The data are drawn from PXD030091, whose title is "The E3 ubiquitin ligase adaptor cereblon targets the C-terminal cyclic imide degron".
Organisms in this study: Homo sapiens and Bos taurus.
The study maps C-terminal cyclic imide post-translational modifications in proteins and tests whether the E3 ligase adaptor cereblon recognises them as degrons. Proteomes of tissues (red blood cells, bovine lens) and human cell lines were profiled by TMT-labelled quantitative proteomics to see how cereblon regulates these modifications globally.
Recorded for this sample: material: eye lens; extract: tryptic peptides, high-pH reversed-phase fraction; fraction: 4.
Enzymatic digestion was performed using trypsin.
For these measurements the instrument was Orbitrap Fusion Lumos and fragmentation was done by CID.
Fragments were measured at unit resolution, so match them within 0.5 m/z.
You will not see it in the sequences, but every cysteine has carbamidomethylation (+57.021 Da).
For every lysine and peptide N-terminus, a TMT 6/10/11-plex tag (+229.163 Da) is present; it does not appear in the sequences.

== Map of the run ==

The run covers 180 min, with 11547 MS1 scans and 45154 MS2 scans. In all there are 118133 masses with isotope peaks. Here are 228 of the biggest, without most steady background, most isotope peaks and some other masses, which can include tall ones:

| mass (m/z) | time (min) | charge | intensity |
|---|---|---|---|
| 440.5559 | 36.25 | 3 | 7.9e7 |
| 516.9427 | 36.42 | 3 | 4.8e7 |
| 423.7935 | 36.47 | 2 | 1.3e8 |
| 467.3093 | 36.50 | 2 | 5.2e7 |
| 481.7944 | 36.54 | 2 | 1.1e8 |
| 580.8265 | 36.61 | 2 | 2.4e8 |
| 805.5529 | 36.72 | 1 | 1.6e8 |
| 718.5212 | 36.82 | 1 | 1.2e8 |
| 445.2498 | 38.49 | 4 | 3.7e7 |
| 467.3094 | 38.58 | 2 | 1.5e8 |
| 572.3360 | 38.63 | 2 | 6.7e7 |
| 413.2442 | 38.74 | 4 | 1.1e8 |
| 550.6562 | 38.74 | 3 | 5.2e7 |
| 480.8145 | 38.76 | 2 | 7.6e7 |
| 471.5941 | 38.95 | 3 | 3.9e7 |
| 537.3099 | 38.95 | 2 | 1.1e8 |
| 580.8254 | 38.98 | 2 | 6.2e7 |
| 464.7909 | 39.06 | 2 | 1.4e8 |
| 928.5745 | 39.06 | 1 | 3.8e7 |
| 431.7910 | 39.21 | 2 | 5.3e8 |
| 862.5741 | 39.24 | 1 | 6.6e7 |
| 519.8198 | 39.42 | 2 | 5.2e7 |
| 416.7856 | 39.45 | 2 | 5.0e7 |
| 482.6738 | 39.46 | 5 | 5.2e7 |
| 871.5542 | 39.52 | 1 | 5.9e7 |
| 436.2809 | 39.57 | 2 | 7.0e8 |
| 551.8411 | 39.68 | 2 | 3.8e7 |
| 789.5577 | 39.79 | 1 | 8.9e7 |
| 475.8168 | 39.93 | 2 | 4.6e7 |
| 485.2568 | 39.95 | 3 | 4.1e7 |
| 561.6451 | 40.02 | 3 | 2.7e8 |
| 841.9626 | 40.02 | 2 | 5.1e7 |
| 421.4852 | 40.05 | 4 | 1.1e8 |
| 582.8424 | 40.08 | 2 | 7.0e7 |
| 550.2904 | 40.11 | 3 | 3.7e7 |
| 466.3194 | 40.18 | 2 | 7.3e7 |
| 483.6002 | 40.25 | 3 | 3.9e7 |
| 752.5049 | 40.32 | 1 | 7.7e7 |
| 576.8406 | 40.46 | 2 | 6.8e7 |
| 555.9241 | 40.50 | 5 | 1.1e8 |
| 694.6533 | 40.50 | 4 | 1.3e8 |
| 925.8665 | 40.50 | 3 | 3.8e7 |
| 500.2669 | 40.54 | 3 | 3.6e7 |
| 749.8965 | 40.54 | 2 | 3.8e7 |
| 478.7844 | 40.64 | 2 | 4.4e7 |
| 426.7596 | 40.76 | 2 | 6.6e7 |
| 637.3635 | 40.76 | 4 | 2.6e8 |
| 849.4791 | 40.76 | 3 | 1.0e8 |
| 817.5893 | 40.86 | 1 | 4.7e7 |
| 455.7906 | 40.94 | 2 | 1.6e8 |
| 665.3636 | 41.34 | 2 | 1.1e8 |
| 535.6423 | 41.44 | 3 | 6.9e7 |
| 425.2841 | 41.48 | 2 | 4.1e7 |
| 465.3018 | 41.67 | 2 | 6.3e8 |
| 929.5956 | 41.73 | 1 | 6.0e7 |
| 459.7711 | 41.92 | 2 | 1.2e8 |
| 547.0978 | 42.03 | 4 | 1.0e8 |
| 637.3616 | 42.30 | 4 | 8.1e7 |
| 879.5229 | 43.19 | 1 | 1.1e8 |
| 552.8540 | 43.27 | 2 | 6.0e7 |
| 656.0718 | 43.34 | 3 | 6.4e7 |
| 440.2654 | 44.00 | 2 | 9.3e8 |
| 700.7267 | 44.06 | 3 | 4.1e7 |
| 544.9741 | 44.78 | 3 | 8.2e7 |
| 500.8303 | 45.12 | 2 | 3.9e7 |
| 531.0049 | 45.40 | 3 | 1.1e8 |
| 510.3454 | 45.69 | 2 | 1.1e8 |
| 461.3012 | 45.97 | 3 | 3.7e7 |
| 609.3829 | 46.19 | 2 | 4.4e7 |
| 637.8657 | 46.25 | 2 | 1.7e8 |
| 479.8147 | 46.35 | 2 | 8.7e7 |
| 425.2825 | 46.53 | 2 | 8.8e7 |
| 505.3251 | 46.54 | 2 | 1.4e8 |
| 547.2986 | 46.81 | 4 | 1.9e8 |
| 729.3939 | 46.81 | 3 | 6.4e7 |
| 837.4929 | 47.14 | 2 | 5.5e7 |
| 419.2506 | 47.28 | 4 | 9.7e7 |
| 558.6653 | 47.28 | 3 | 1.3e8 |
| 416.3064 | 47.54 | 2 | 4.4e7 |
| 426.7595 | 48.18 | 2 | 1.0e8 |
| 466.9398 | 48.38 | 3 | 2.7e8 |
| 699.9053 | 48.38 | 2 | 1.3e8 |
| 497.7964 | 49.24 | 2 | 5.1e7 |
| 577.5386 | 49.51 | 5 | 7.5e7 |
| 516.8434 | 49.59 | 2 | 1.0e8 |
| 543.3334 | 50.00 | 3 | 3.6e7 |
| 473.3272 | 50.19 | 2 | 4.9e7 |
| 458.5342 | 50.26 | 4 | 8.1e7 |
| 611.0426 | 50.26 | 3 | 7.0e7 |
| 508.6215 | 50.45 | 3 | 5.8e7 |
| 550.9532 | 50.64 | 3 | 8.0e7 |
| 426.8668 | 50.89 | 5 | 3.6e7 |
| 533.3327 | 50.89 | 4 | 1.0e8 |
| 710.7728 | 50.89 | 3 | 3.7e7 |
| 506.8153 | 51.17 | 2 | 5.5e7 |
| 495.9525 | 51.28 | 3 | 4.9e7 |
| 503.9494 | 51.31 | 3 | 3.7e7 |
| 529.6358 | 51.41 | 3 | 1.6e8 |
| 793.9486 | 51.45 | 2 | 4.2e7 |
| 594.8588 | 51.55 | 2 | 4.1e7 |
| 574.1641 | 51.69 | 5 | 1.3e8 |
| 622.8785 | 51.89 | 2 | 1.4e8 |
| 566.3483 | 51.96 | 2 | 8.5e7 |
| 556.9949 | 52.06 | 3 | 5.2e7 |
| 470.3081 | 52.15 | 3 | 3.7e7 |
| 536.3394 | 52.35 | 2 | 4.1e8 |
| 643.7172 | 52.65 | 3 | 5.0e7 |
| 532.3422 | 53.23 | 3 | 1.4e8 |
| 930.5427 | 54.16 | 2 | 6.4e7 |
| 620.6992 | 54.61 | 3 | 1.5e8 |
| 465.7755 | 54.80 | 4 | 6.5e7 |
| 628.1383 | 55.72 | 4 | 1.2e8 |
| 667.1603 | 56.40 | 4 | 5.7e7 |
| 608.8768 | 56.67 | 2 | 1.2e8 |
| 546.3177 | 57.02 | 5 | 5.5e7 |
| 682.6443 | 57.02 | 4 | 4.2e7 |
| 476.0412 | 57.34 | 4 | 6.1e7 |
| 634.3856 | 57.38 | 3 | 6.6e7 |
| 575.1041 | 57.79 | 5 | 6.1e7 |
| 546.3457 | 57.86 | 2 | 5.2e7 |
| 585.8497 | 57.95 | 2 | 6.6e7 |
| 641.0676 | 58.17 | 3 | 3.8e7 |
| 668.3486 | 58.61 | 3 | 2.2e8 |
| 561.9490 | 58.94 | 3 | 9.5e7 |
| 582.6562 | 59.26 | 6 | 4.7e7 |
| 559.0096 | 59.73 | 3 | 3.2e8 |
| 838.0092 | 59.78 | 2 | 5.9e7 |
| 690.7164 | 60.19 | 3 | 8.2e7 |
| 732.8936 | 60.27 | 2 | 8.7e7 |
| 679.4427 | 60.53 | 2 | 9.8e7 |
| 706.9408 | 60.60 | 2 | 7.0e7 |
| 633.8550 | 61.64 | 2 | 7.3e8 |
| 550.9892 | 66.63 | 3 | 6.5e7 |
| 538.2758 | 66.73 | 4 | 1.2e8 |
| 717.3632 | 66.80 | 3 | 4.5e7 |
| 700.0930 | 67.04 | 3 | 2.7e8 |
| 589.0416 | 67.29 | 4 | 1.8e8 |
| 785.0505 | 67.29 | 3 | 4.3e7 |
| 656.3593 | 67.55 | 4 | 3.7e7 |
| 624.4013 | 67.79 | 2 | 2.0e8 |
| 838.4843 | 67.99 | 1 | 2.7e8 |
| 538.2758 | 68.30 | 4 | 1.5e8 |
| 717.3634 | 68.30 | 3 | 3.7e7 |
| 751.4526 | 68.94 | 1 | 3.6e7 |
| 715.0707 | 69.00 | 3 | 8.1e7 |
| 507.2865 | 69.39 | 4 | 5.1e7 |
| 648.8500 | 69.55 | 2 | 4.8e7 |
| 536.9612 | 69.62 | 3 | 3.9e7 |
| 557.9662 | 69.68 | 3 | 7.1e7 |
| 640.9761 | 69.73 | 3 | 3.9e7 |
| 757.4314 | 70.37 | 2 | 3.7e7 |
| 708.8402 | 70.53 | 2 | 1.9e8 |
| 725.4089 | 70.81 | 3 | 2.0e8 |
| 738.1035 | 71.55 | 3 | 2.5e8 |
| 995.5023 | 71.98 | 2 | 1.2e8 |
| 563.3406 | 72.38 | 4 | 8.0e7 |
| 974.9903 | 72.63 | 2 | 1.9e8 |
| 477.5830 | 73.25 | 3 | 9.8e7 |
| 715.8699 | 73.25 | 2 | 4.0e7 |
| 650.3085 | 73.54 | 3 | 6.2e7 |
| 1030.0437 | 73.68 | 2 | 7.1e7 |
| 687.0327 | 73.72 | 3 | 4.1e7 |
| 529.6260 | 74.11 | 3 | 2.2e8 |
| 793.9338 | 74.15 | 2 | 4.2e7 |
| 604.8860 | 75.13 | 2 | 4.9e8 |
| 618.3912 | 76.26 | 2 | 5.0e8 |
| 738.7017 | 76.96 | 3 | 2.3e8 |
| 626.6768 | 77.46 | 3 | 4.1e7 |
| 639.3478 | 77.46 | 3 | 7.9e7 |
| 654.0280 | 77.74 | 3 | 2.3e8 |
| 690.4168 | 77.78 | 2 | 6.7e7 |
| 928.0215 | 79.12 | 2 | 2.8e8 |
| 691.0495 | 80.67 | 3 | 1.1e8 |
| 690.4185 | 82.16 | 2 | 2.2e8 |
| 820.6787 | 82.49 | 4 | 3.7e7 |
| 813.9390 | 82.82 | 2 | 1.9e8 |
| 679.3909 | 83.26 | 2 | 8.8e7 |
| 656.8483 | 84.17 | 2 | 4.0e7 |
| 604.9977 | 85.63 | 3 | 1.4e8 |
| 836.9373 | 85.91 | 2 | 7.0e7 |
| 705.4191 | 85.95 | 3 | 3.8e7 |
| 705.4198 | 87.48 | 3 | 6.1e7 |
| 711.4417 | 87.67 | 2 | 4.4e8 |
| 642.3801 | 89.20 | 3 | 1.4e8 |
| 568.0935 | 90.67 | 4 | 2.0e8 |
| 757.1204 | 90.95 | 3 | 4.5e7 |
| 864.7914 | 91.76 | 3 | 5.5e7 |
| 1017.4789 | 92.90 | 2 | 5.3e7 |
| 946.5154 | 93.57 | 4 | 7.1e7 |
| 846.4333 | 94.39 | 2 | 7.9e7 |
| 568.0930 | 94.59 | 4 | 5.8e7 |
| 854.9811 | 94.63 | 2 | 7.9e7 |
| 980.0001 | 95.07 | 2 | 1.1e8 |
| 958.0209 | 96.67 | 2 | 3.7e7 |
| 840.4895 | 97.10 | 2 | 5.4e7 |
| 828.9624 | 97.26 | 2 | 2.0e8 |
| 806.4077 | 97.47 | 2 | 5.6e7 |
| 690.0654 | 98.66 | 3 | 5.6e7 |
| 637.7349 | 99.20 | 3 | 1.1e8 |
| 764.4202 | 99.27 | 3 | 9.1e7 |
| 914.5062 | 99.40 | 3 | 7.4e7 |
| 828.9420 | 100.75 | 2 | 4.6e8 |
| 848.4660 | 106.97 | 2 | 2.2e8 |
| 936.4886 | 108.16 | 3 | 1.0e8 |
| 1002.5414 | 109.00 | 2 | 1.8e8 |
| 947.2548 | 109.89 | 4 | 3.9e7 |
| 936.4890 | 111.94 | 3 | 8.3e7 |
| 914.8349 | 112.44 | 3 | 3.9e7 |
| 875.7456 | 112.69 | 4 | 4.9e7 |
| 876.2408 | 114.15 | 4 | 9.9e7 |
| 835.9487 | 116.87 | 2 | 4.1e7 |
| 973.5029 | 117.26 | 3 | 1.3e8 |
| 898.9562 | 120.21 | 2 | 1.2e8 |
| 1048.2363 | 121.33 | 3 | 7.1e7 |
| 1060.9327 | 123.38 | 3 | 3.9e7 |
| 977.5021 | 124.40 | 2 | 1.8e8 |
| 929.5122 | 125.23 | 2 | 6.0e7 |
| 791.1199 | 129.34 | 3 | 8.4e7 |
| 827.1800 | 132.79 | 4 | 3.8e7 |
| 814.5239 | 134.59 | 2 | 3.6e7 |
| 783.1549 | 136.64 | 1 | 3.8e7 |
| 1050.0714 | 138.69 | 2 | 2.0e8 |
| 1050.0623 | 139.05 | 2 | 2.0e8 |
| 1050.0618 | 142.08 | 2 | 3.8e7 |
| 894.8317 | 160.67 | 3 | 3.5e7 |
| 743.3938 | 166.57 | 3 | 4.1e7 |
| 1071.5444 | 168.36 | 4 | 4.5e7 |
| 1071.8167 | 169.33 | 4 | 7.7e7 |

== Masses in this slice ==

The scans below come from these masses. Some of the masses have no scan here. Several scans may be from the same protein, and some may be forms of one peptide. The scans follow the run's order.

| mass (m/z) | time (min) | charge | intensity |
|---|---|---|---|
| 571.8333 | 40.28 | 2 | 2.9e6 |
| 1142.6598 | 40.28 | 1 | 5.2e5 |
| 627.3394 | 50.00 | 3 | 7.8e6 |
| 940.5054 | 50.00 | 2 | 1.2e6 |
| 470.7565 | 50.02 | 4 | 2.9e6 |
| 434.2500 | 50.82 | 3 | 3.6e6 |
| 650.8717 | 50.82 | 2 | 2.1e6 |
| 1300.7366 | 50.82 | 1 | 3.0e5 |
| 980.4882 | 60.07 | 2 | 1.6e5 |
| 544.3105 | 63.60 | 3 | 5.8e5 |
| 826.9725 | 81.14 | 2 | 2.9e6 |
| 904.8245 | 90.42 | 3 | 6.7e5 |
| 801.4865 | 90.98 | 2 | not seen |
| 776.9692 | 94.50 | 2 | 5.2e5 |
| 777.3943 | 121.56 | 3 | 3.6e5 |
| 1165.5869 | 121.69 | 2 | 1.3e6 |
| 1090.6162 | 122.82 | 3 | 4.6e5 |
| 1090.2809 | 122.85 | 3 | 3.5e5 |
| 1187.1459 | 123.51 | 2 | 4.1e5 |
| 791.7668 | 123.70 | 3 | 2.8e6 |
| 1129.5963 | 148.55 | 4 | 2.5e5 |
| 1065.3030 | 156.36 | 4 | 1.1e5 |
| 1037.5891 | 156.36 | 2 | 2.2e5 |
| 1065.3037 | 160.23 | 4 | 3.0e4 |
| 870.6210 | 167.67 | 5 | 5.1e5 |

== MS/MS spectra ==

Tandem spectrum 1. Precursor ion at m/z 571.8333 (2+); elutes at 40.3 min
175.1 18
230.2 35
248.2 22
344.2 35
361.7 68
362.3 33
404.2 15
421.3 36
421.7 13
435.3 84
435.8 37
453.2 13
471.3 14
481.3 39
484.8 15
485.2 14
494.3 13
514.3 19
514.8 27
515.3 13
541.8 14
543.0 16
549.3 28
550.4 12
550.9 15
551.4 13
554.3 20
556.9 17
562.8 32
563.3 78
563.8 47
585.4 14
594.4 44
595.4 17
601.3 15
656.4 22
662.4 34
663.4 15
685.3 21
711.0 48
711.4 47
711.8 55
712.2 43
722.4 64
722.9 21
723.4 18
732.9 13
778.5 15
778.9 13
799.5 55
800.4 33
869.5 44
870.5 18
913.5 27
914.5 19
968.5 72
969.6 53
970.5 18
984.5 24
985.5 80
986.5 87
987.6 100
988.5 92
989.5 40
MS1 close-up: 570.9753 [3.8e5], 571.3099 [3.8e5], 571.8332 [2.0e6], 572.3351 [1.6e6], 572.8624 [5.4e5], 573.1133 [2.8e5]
Top hit: NHLQFVR
Conf.: 99%
Ion assignments:
y1	175.1
b1	344.2
b4^2+	361.7
y3-NH3	404.2
y3	421.3
b5^2+	435.3
a2	453.2
b2	481.3
b6^2+	484.8
y4	549.3
y4 M+1	550.4
precursor-H2O^2+	562.8
b3	594.4
b3 M+1	595.4
y5	662.4
y5 M+1	663.4
b4	722.4
y6	799.5
y6 M+1	800.4
b5	869.5
b5 M+1	870.5
b6	968.5
b6 M+1	969.6

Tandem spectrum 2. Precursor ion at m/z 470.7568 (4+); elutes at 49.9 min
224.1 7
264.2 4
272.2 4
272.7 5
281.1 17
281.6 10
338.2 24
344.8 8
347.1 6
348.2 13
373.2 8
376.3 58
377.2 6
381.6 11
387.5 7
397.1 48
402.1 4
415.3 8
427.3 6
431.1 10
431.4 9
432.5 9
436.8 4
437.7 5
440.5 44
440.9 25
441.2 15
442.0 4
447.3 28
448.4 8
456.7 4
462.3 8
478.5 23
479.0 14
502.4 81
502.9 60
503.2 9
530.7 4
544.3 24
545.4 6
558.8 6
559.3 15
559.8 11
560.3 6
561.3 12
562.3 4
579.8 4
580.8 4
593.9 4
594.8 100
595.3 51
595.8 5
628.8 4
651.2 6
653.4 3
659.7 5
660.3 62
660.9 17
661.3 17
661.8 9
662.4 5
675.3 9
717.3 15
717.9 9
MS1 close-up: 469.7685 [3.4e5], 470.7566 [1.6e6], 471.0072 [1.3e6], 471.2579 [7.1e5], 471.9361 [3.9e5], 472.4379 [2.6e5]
Top hit: AM[Oxidation]LESEREQNAK
Conf.: 85%
Ion assignments:
y3^2+ or b3^2+	281.1
y1	376.3
y1 M+1	377.2
y2	447.3
y3 or b3	561.3
y9^2+ or b9^2+	660.3
b10^2+ or y10^2+	717.3

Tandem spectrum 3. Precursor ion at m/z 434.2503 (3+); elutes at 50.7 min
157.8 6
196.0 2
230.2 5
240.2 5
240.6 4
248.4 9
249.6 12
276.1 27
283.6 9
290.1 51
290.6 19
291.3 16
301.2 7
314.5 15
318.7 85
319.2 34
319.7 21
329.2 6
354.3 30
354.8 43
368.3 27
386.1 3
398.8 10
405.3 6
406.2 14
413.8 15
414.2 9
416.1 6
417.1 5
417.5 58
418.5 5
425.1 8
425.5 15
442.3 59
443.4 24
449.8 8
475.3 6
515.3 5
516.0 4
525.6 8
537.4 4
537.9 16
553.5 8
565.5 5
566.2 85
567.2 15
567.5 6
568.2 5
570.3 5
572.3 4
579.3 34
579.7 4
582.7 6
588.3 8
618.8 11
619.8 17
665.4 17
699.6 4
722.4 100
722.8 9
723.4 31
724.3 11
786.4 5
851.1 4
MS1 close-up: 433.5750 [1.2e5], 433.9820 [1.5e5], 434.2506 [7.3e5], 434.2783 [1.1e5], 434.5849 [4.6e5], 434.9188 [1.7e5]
Top hit: VIHGVYMPR
Conf.: 99%
Ion assignments:
y4^2+	283.6
b3^2+	290.1
a1	301.2
b4^2+	318.7
b1	329.2
b5^2+	368.3
b2	442.3
b2 M+1	443.4
b6^2+	449.8
b7^2+	515.3
y4	566.2
y4 M+1	567.2
b3	579.3
y5	665.4
y6	722.4

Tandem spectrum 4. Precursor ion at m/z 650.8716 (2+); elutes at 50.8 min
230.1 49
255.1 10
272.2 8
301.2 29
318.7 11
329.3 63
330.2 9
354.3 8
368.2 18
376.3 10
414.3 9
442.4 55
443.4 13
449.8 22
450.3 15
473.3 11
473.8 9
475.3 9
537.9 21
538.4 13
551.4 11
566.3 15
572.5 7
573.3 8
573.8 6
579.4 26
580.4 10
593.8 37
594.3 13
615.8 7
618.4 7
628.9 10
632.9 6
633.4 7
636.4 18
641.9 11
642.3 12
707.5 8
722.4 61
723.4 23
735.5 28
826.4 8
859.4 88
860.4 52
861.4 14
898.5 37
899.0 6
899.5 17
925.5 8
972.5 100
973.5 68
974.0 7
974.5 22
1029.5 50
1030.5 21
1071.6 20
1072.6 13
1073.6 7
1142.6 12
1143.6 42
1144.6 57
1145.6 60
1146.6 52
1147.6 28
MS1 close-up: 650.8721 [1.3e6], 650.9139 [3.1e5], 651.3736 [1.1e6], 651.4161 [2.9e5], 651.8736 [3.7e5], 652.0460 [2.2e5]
Same neutral mass as scan 3, in a different charge state and at about the same time. Shared peaks include scan 3's b1, b2, b3, b4^2+, b5^2+, b6^2+, y4 and y6.
Top hit: VIHGVYMPR
Conf.: 99%
Ion assignments:
y2-NH3	255.1
y2	272.2
a1	301.2
b4^2+	318.7
b1	329.3
b5^2+	368.2
a2	414.3
b2	442.4
b2 M+1	443.4
b6^2+	449.8
a3	551.4
y4	566.3
b3	579.4
b3 M+1	580.4
b4-H2O	618.4
b4	636.4
precursor-H2O^2+	641.9
a5	707.5
y6	722.4
y6 M+1	723.4
b5	735.5
y7	859.4
y7 M+1	860.4
b6	898.5
y8	972.5
y8 M+1	973.5
b7	1029.5
b7 M+1	1030.5

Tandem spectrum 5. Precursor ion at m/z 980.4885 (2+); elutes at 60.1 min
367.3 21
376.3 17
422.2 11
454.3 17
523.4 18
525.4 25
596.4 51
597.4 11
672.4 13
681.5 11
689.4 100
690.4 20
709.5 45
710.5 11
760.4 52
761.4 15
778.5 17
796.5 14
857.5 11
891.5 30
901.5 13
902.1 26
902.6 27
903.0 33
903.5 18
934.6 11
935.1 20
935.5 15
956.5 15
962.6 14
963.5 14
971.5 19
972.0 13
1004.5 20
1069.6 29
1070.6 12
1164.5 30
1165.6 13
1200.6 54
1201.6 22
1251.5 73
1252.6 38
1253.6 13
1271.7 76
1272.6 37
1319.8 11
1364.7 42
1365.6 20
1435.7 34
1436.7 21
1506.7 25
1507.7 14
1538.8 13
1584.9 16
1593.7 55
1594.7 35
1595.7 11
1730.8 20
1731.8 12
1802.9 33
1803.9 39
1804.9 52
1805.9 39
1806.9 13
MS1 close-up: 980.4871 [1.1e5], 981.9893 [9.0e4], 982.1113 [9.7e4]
Top hit: HSAALSCLMAPAVSCR
Conf.: 99%
Ion assignments:
b1	367.3
y3	422.2
b2	454.3
b3	525.4
b4	596.4
b4 M+1	597.4
y6-NH3	672.4
a5	681.5
y6	689.4
y6 M+1	690.4
b5	709.5
b5 M+1	710.5
y7	760.4
y7 M+1	761.4
b6-H2O	778.5
b6	796.5
y8	891.5
b7	956.5
precursor-H2O^2+	971.5
y9	1004.5
b8	1069.6
b8 M+1	1070.6
y10	1164.5
y10 M+1	1165.6
b9	1200.6
b9 M+1	1201.6
y11	1251.5
y11 M+1	1252.6
b10	1271.7
b10 M+1	1272.6
y12	1364.7
y12 M+1	1365.6
y13	1435.7
y13 M+1	1436.7
y14	1506.7
y14 M+1	1507.7
b13	1538.8
y15	1593.7
y15 M+1	1594.7

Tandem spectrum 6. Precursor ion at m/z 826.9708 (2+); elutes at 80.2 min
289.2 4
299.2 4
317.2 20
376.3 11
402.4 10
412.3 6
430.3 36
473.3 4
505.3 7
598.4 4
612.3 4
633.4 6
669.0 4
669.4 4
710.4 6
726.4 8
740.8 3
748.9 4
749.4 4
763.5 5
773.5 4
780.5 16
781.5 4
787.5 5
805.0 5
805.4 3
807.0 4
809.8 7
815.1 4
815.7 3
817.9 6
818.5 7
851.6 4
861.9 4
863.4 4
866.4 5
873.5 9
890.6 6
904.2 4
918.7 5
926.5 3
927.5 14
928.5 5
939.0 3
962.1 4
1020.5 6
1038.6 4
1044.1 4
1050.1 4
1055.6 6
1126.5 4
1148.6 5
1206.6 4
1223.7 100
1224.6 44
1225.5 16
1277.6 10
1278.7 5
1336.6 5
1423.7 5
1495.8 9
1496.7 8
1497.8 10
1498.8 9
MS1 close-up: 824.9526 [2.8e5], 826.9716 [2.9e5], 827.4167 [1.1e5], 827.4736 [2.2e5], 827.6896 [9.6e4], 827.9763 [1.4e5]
Top hit: SIPAQFFQEK
Conf.: 99%
Ion assignments:
a1	289.2
b1	317.2
y1	376.3
a2	402.4
b2-H2O	412.3
b2	430.3
y2	505.3
b4	598.4
y3	633.4
y9^2+	669.0
b5	726.4
y4-NH3	763.5
y4	780.5
y4 M+1	781.5
precursor-H2O^2+	817.9
b6	873.5
y5	927.5
y5 M+1	928.5
b7	1020.5
y6-NH3	1038.6
y6	1055.6
y7	1126.5
b8	1148.6
y8-NH3	1206.6
y8	1223.7
y8 M+1	1224.6
b9	1277.6
b9 M+1	1278.7

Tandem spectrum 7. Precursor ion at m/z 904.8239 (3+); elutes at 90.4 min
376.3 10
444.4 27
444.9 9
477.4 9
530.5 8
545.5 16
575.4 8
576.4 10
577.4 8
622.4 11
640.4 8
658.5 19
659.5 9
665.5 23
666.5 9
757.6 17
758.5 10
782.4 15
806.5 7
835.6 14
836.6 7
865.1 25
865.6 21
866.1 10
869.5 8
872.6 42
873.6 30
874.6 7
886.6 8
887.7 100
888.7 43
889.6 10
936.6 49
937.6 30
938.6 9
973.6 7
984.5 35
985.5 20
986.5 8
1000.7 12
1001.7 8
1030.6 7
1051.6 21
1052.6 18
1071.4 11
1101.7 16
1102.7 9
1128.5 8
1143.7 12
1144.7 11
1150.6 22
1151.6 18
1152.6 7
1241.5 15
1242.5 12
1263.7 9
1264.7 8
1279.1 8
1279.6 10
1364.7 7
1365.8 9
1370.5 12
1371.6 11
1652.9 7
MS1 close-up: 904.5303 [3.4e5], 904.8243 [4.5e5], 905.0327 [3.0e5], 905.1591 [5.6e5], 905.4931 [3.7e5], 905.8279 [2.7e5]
Top hit: NMFCSN[Deamidated]SGIEQLTIPGKK
Conf.: 98%
Ion assignments:
y1	376.3
y4^2+	444.4
b3	622.4
b4	782.4
b12^2+	806.5
y12^2+	865.1
b5	869.5
y4	887.7
y4 M+1	888.7
b6	984.5
b6 M+1	985.5
y5	1000.7
y5 M+1	1001.7
b7	1071.4
y6	1101.7
y6 M+1	1102.7
b8	1128.5
b9	1241.5
b9 M+1	1242.5
b10	1370.5
b10 M+1	1371.6

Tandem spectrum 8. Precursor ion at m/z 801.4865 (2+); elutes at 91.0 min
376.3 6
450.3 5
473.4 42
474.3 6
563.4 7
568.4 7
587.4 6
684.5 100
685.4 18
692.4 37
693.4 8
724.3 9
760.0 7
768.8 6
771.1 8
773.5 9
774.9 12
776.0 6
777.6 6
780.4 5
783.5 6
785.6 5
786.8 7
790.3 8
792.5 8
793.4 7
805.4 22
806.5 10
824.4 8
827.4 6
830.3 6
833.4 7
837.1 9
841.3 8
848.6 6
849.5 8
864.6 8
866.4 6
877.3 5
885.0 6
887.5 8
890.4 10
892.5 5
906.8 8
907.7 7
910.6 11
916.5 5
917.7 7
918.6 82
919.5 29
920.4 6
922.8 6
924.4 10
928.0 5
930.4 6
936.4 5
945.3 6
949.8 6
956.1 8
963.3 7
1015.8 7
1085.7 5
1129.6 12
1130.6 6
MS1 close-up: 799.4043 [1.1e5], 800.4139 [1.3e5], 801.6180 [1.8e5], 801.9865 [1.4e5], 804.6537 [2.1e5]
Top hit: GYLELIPNPK
Conf.: 99%
Ion assignments:
y1	376.3
b2	450.3
y2	473.4
y2 M+1	474.3
b3	563.4
y3	587.4
y4	684.5
y4 M+1	685.4
b4	692.4
b4 M+1	693.4
b5	805.4
b5 M+1	806.5
y6	910.6
b6	918.6
b6 M+1	919.5
b7	1015.8
b8	1129.6
b8 M+1	1130.6

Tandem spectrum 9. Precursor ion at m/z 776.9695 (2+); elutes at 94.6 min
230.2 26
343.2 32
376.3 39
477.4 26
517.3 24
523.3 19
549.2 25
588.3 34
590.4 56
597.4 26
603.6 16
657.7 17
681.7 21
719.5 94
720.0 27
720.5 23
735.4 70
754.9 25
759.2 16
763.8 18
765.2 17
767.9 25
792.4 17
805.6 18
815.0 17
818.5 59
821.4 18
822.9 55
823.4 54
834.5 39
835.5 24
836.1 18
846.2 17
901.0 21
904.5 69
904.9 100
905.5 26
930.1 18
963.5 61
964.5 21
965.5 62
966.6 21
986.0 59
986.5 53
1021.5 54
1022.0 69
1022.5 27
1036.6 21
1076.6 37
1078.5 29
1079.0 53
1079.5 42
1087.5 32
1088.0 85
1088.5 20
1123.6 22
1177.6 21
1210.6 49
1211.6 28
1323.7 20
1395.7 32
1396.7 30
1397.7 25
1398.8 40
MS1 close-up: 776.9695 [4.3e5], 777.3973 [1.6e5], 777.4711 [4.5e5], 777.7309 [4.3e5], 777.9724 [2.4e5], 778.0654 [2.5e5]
Top hit: LSSAFVELTK
Conf.: 99%
Ion assignments:
b1	343.2
y1	376.3
y2	477.4
b3	517.3
b4	588.3
y3	590.4
y4	719.5
b5	735.4
precursor-H2O^2+	767.9
y5	818.5
b6	834.5
b6 M+1	835.5
b7	963.5
b7 M+1	964.5
y6	965.5
y6 M+1	966.6
y7	1036.6
b8	1076.6
y8	1123.6
b9	1177.6
y9	1210.6
y9 M+1	1211.6

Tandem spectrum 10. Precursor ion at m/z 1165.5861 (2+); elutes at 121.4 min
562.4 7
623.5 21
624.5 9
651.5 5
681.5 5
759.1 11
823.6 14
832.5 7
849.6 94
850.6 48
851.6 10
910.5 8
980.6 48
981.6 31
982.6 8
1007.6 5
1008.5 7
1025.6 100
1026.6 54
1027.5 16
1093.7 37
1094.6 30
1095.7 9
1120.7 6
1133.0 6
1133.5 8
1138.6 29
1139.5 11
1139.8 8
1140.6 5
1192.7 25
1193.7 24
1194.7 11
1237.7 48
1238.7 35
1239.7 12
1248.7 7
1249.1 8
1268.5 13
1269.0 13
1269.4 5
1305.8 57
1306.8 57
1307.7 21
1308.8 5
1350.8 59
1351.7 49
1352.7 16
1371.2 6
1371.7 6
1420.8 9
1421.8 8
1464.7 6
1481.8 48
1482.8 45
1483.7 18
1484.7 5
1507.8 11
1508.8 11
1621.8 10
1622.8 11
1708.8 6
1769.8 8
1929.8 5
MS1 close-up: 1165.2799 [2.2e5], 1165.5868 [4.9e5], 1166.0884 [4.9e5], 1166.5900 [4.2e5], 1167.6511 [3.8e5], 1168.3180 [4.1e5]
Top hit: ATCFNSDIVLMPELSTFR
Conf.: 99%
Ion assignments:
b3	562.4
y5	623.5
y5 M+1	624.5
a4	681.5
b5	823.6
y7-NH3	832.5
y7	849.6
y7 M+1	850.6
b6	910.5
y8	980.6
y8 M+1	981.6
b7-H2O	1007.6
b7-NH3	1008.5
b7	1025.6
b7 M+1	1026.6
y9	1093.7
y9 M+1	1094.6
b8-H2O	1120.7
b8	1138.6
b8 M+1	1139.5
y10	1192.7
y10 M+1	1193.7
b9	1237.7
b9 M+1	1238.7
y11	1305.8
y11 M+1	1306.8
b10	1350.8
b10 M+1	1351.7
y12	1420.8
y12 M+1	1421.8
b11-NH3	1464.7
b11	1481.8
b11 M+1	1482.8
y13	1507.8
y13 M+1	1508.8
y14	1621.8
y14 M+1	1622.8

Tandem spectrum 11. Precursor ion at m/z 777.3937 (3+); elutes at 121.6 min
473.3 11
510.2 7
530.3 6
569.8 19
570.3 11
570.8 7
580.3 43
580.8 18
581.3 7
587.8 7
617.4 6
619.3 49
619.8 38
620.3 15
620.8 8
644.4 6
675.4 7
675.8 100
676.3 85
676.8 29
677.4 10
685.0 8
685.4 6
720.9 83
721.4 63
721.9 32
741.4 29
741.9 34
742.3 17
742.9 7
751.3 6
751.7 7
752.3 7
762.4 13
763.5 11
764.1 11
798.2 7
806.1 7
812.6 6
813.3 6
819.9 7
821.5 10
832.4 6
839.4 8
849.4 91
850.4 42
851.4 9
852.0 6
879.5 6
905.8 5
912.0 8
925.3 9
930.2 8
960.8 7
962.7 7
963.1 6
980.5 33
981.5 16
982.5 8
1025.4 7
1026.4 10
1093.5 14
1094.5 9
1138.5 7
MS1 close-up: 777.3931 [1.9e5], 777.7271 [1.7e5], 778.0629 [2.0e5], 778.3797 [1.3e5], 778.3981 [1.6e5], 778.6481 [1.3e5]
Same neutral mass as scan 10, in a different charge state and at about the same time. Shared peaks include that scan's b7, b8, y7, y8 and y9.
Top hit: ATCFNSDIVLMPELSTFR
Conf.: 90%
Ion assignments:
y4	510.2
b9^2+	619.3
b10^2+	675.8
b11^2+	741.4
y6	752.3
y7-NH3	832.4
y7	849.4
y7 M+1	850.4
y8	980.5
y8 M+1	981.5
b7	1025.4
y9	1093.5
y9 M+1	1094.5
b8	1138.5

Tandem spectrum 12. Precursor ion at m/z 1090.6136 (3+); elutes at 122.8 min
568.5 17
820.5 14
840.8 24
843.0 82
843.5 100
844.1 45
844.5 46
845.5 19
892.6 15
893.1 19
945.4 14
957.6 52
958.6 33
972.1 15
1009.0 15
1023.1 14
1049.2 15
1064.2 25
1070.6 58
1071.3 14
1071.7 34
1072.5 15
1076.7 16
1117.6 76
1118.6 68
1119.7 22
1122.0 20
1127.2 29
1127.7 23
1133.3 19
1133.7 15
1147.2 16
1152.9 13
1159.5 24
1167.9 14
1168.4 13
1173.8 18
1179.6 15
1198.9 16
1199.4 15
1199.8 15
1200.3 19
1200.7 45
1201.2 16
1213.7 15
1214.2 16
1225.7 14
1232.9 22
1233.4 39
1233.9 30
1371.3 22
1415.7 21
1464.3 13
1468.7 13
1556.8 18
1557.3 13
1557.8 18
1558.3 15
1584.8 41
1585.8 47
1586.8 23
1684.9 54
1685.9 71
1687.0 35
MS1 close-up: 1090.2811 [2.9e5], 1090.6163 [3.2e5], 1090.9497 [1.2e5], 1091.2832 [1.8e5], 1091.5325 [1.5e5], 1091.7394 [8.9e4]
Top hit: IGEWELIQ[Deamidated]ESAVPLKPLSGPGYTGIR
Conf.: 50%
Alternatives: IGEWELIQESAVPLKPLSGPGYTGIR with an M+1 precursor 35%
A deamidated peptide is hard to tell from a heavier isotope of the unmodified one.
Ion assignments (top candidate):
y8	820.5
y14^2+	843.0
y15^2+	892.6
b6	957.6
b6 M+1	958.6
b7	1070.6
y11	1117.6
y11 M+1	1118.6
y21^2+	1213.7
b18^2+	1225.7
y23^2+	1371.3
b10	1415.7
y25^2+	1464.3
b11-H2O	1468.7
a12	1557.8
b12	1585.8
b12 M+1	1586.8
y14	1684.9

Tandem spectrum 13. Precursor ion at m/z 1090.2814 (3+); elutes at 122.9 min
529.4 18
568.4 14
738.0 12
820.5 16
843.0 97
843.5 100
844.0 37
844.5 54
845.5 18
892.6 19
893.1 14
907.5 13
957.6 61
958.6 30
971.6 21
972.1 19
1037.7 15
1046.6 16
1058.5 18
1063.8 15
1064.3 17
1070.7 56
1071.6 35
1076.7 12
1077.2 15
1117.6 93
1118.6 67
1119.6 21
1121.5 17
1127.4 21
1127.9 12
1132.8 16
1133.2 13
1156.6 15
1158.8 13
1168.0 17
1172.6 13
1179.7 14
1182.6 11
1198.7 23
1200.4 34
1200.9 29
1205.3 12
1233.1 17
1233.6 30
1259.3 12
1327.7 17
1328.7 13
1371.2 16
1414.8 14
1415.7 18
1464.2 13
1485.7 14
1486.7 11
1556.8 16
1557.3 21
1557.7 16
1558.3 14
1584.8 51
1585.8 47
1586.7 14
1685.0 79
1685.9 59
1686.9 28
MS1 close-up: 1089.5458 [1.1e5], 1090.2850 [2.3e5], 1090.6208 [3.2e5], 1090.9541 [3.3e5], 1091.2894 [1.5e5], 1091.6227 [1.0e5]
Top hit: IGEWELIQESAVPLKPLSGPGYTGIR
Conf.: 99%
Ion assignments:
b3	529.4
y12^2+	738.0
y8	820.5
y14^2+	843.0
y15^2+	892.6
y9	907.5
b6	957.6
b6 M+1	958.6
y17^2+	971.6
b7	1070.7
b7 M+1	1071.6
b15^2+	1076.7
y11	1117.6
y11 M+1	1118.6
y20^2+	1156.6
b8	1198.7
b9	1327.7
b9 M+1	1328.7
y23^2+	1371.2
b10	1414.8
y25^2+	1464.2
b11	1485.7
b11 M+1	1486.7
b12	1584.8
b12 M+1	1585.8
y14	1685.0
y14 M+1	1685.9

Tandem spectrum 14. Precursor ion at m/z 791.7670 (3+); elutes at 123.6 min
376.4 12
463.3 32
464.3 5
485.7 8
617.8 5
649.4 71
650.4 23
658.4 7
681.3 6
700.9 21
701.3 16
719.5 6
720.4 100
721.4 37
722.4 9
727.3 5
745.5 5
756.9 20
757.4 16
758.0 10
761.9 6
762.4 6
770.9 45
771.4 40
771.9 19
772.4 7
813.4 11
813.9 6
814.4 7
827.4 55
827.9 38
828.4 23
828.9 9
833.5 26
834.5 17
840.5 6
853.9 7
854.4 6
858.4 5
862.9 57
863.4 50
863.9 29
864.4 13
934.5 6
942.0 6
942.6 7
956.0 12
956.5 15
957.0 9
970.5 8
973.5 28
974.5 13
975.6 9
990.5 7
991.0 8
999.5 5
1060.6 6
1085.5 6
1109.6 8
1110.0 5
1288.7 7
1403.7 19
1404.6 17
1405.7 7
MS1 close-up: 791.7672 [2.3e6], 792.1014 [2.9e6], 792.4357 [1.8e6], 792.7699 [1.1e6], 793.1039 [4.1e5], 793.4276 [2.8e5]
Top hit: MIALSIDSVEDHLAWSK
Conf.: 99%
Ion assignments:
y1	376.4
y2	463.3
y2 M+1	464.3
y6^2+	485.7
y3	649.4
y3 M+1	650.4
b4	658.4
y10^2+	700.9
y4	720.4
y4 M+1	721.4
b5-H2O	727.3
b5	745.5
b12-H2O^2+	761.9
b12^2+	770.9
b13^2+	827.4
y5	833.5
y5 M+1	834.5
b6-H2O	840.5
b14-H2O^2+	853.9
b14^2+	862.9
b15^2+	956.0
y6	970.5
b7	973.5
b7 M+1	974.5
b16-H2O^2+	990.5
b16^2+	999.5
b8	1060.6
y7	1085.5
b10	1288.7
b11	1403.7
b11 M+1	1404.6

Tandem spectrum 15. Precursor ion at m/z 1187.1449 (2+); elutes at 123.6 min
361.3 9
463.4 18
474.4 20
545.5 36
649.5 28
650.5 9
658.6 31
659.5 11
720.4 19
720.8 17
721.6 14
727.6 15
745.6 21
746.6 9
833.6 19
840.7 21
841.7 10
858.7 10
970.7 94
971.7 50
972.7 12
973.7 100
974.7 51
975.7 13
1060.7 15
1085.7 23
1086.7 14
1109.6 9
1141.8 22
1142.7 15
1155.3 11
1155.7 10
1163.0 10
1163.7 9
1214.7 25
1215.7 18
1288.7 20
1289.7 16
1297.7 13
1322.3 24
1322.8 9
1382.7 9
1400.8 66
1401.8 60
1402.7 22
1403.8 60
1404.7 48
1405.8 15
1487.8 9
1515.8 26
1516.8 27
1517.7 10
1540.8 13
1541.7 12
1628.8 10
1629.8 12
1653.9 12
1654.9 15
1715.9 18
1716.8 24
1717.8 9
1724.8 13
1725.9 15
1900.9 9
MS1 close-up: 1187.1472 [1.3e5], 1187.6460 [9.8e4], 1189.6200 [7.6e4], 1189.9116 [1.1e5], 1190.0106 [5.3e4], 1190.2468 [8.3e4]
Same neutral mass as scan 14, in a different charge state and at about the same time. The peaks in common include scan 14's b10, b11, y2, y3, y4, y5, y6 and y7.
Top hit: MIALSIDSVEDHLAWSK
Conf.: 99%
Ion assignments:
b1	361.3
y2	463.4
b2	474.4
b3	545.5
y3	649.5
y3 M+1	650.5
b4	658.6
b4 M+1	659.5
y4	720.4
b5-H2O	727.6
b5	745.6
b5 M+1	746.6
y5	833.6
b6-H2O	840.7
b6-H2O M+1	841.7
b6 or y13^2+	858.7
y6	970.7
y6 M+1	971.7
b7	973.7
b7 M+1	974.7
b8	1060.7
y7	1085.7
y7 M+1	1086.7
b9-H2O	1141.8
b9-H2O M+1	1142.7
y8	1214.7
y8 M+1	1215.7
b10	1288.7
b10 M+1	1289.7
y10	1400.8
y10 M+1	1401.8
b11	1403.8
b11 M+1	1404.7
y11	1515.8
y11 M+1	1516.8
b12	1540.8
b12 M+1	1541.7
y12	1628.8
y12 M+1	1629.8
b13	1653.9
b13 M+1	1654.9
y13	1715.9
y13 M+1	1716.8

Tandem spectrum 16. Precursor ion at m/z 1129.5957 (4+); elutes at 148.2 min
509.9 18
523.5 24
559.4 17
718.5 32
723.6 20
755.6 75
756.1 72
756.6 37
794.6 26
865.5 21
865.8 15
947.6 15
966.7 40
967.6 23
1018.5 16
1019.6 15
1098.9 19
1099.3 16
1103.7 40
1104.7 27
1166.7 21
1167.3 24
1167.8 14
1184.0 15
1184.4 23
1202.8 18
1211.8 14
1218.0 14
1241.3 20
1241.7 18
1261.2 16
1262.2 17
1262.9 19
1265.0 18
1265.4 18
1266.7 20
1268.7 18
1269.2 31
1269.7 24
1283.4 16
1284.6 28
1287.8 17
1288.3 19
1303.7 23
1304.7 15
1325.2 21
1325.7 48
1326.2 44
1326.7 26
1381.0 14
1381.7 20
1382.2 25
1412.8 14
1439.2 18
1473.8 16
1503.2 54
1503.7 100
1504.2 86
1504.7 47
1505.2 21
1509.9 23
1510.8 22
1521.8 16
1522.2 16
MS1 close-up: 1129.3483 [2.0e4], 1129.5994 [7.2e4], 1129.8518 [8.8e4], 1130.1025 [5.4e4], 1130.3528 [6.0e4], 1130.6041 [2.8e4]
Top hit: SGSAADTQAVADAVTYQLGFHSIELNEPPLVHTAASLFK with an M+1 precursor
Conf.: 45%
Alternatives: SGSAADTQAVADAVTYQ[Deamidated]LGFHSIELNEPPLVHTAASLFK 25%; SGSAADTQAVADAVTYQLGFHSIELN[Deamidated]EPPLVHTAASLFK 10%
Ion assignments (top candidate):
y2	523.5
b6	718.5
y4	723.6
y12^2+	755.6
y5	794.6
y6	865.5
b8	947.6
y7	966.7
y7 M+1	967.6
b9 or b19^2+	1018.5
y8	1103.7
y8 M+1	1104.7
y19^2+ or y30^3+	1166.7
y9	1202.8
y33^3+	1266.7
y21^2+	1268.7
b12	1303.7
b12 M+1	1304.7
b24^2+ or y22^2+	1325.2
b25^2+	1381.7
y11	1412.8
b14	1473.8
b27^2+	1503.7
y12	1509.9
y12 M+1	1510.8

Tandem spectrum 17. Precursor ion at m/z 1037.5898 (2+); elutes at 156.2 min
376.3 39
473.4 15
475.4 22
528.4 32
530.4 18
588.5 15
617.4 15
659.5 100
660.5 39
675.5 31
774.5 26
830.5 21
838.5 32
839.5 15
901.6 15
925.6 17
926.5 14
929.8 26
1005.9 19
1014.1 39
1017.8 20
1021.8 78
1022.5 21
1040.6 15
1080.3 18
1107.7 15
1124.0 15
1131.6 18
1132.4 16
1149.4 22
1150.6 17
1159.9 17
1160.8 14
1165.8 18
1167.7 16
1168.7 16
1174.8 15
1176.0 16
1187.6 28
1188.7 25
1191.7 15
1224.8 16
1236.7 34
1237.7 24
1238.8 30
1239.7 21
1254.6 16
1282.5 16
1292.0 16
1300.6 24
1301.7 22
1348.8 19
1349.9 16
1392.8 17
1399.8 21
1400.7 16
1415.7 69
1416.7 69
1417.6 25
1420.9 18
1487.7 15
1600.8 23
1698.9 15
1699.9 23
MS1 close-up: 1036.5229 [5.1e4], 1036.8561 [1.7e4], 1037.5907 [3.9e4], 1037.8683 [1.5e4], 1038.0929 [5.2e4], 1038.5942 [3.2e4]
Top hit: GIQFYSDFIDALVK
Conf.: 90%
Ion assignments:
y1	376.3
y2	475.4
b3	528.4
y3	588.5
y4	659.5
y4 M+1	660.5
b4	675.5
y5	774.5
b5	838.5
b5 M+1	839.5
b6	925.6
b7	1040.6
b8	1187.6
b8 M+1	1188.7
y9	1236.7
y9 M+1	1237.7
b9	1300.6
b9 M+1	1301.7
y10	1399.8
y10 M+1	1400.7
b10	1415.7
b10 M+1	1416.7
b13	1698.9

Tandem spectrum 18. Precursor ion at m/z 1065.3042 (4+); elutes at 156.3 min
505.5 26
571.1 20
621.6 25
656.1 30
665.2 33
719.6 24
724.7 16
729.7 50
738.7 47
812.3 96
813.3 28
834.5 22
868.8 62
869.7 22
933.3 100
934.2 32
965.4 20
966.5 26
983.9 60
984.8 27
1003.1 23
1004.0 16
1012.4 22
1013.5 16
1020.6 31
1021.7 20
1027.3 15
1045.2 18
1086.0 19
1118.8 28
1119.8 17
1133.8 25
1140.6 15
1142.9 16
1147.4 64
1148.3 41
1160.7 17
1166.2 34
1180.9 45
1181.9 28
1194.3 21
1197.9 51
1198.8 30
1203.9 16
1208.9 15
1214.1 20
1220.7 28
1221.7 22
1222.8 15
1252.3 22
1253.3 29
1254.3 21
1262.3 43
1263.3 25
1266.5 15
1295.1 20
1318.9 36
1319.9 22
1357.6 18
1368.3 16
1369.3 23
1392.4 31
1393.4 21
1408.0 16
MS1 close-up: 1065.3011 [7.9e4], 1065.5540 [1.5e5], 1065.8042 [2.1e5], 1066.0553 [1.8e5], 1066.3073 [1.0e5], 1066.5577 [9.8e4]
Top hit: KYNYITSFFIETGFCNSGILSHSLWDVDEK
Conf.: 90%
Ion assignments:
y2	505.5
b5^2+	571.1
b6^2+	621.6
b7^2+	665.2
y4	719.6
b8^2+	738.7
b9^2+	812.3
y5	834.5
b10^2+	868.8
b11^2+	933.3
y15^2+	965.4
b12^2+	983.9
b13^2+	1012.4
y6	1020.6
y6 M+1	1021.7
y16^2+	1045.2
y17^2+	1118.8
y7	1133.8
b5	1140.6
y18^2+	1147.4
b26^3+	1180.9
y19^2+	1197.9
y8	1220.7
y8 M+1	1221.7
y20^2+	1262.3
b17^2+	1266.5
b18^2+ or b29^3+	1295.1
y21^2+	1318.9
y9	1357.6
y22^2+	1392.4
b20^2+	1408.0

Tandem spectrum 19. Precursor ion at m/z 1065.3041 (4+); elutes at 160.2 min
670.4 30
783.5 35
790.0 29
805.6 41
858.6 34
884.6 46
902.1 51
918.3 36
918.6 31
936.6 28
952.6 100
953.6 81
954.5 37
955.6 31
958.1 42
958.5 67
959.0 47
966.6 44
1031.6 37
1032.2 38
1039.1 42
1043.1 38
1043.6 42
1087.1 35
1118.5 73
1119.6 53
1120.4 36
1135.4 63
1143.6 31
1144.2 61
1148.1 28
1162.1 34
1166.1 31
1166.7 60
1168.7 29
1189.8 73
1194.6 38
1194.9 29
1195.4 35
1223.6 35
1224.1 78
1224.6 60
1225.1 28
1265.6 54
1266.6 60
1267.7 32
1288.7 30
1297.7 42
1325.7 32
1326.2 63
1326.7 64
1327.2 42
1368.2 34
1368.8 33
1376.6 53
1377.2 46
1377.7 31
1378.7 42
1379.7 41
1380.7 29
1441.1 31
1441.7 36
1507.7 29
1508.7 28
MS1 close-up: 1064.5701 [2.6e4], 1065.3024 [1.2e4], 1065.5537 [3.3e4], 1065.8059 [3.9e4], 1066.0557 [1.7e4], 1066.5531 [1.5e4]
Top hit: YNYITSFFIETGFCNSGILSHSLWDVDEKK
Conf.: 90%
Ion assignments:
b3	670.4
b4	783.5
b5 or y19^3+	884.6
b7	1118.5
b7 M+1	1119.6
y16^2+	1143.6
y17^2+	1224.1
b8	1265.6
y18^2+	1297.7
y19^2+	1326.2
b9	1378.7
b9 M+1	1379.7
b23^2+ or y21^2+	1441.1
b10	1507.7
b10 M+1	1508.7

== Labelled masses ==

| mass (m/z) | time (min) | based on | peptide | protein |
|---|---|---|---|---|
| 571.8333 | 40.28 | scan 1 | NHLQFVR | LGSN |
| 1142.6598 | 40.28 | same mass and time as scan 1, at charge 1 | NHLQFVR | LGSN |
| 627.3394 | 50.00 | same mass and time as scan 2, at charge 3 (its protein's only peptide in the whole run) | AM[Oxidation]LESEREQNAK | MIA3 (rests on one peptide) |
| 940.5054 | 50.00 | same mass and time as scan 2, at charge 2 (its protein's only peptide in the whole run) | AM[Oxidation]LESEREQNAK | MIA3 (rests on one peptide) |
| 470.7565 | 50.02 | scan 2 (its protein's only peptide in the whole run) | AM[Oxidation]LESEREQNAK | MIA3 (rests on one peptide) |
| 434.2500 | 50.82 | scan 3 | VIHGVYMPR | LGSN |
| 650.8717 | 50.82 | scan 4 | VIHGVYMPR | LGSN |
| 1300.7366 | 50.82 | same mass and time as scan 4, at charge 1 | VIHGVYMPR | LGSN |
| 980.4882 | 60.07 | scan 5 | HSAALSCLMAPAVSCR | LGSN |
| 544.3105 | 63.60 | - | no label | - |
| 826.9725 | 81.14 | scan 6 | SIPAQFFQEK | LGSN |
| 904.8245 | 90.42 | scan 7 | NMFCSN[Deamidated]SGIEQLTIPGKK | LGSN |
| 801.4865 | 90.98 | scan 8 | GYLELIPNPK | LGSN |
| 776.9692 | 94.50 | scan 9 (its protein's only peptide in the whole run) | LSSAFVELTK | PGM3 (rests on one peptide) |
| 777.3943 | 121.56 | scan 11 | ATCFNSDIVLMPELSTFR | LGSN |
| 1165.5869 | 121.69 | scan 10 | ATCFNSDIVLMPELSTFR | LGSN |
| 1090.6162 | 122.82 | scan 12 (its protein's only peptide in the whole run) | IGEWELIQ[Deamidated]ESAVPLKPLSGPGYTGIR (uncertain) | USP5 (rests on one peptide) |
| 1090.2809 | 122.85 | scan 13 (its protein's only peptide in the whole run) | IGEWELIQESAVPLKPLSGPGYTGIR | USP5 (rests on one peptide) |
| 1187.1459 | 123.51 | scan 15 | MIALSIDSVEDHLAWSK | PRDX6 |
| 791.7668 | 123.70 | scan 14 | MIALSIDSVEDHLAWSK | PRDX6 |
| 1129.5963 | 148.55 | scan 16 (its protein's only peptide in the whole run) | SGSAADTQAVADAVTYQLGFHSIELNEPPLVHTAASLFK with an M+1 precursor (modification uncertain) | PSMB6 (rests on one peptide) |
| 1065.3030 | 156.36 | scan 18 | KYNYITSFFIETGFCNSGILSHSLWDVDEK | LGSN |
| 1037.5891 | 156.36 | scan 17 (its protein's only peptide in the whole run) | GIQFYSDFIDALVK | LCTL (rests on one peptide) |
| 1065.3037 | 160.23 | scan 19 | YNYITSFFIETGFCNSGILSHSLWDVDEKK | LGSN |
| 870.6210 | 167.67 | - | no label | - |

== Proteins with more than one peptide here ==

- Scans 1, 3, 4, 5, 6, 7, 8, 10, 11, 18 and 19: 9 peptides of Lengsin (LGSN, F1MZE0). These scans cover residues 148-154, 168-196, 205-222, 360-408 and 416-431 of its 574 residues.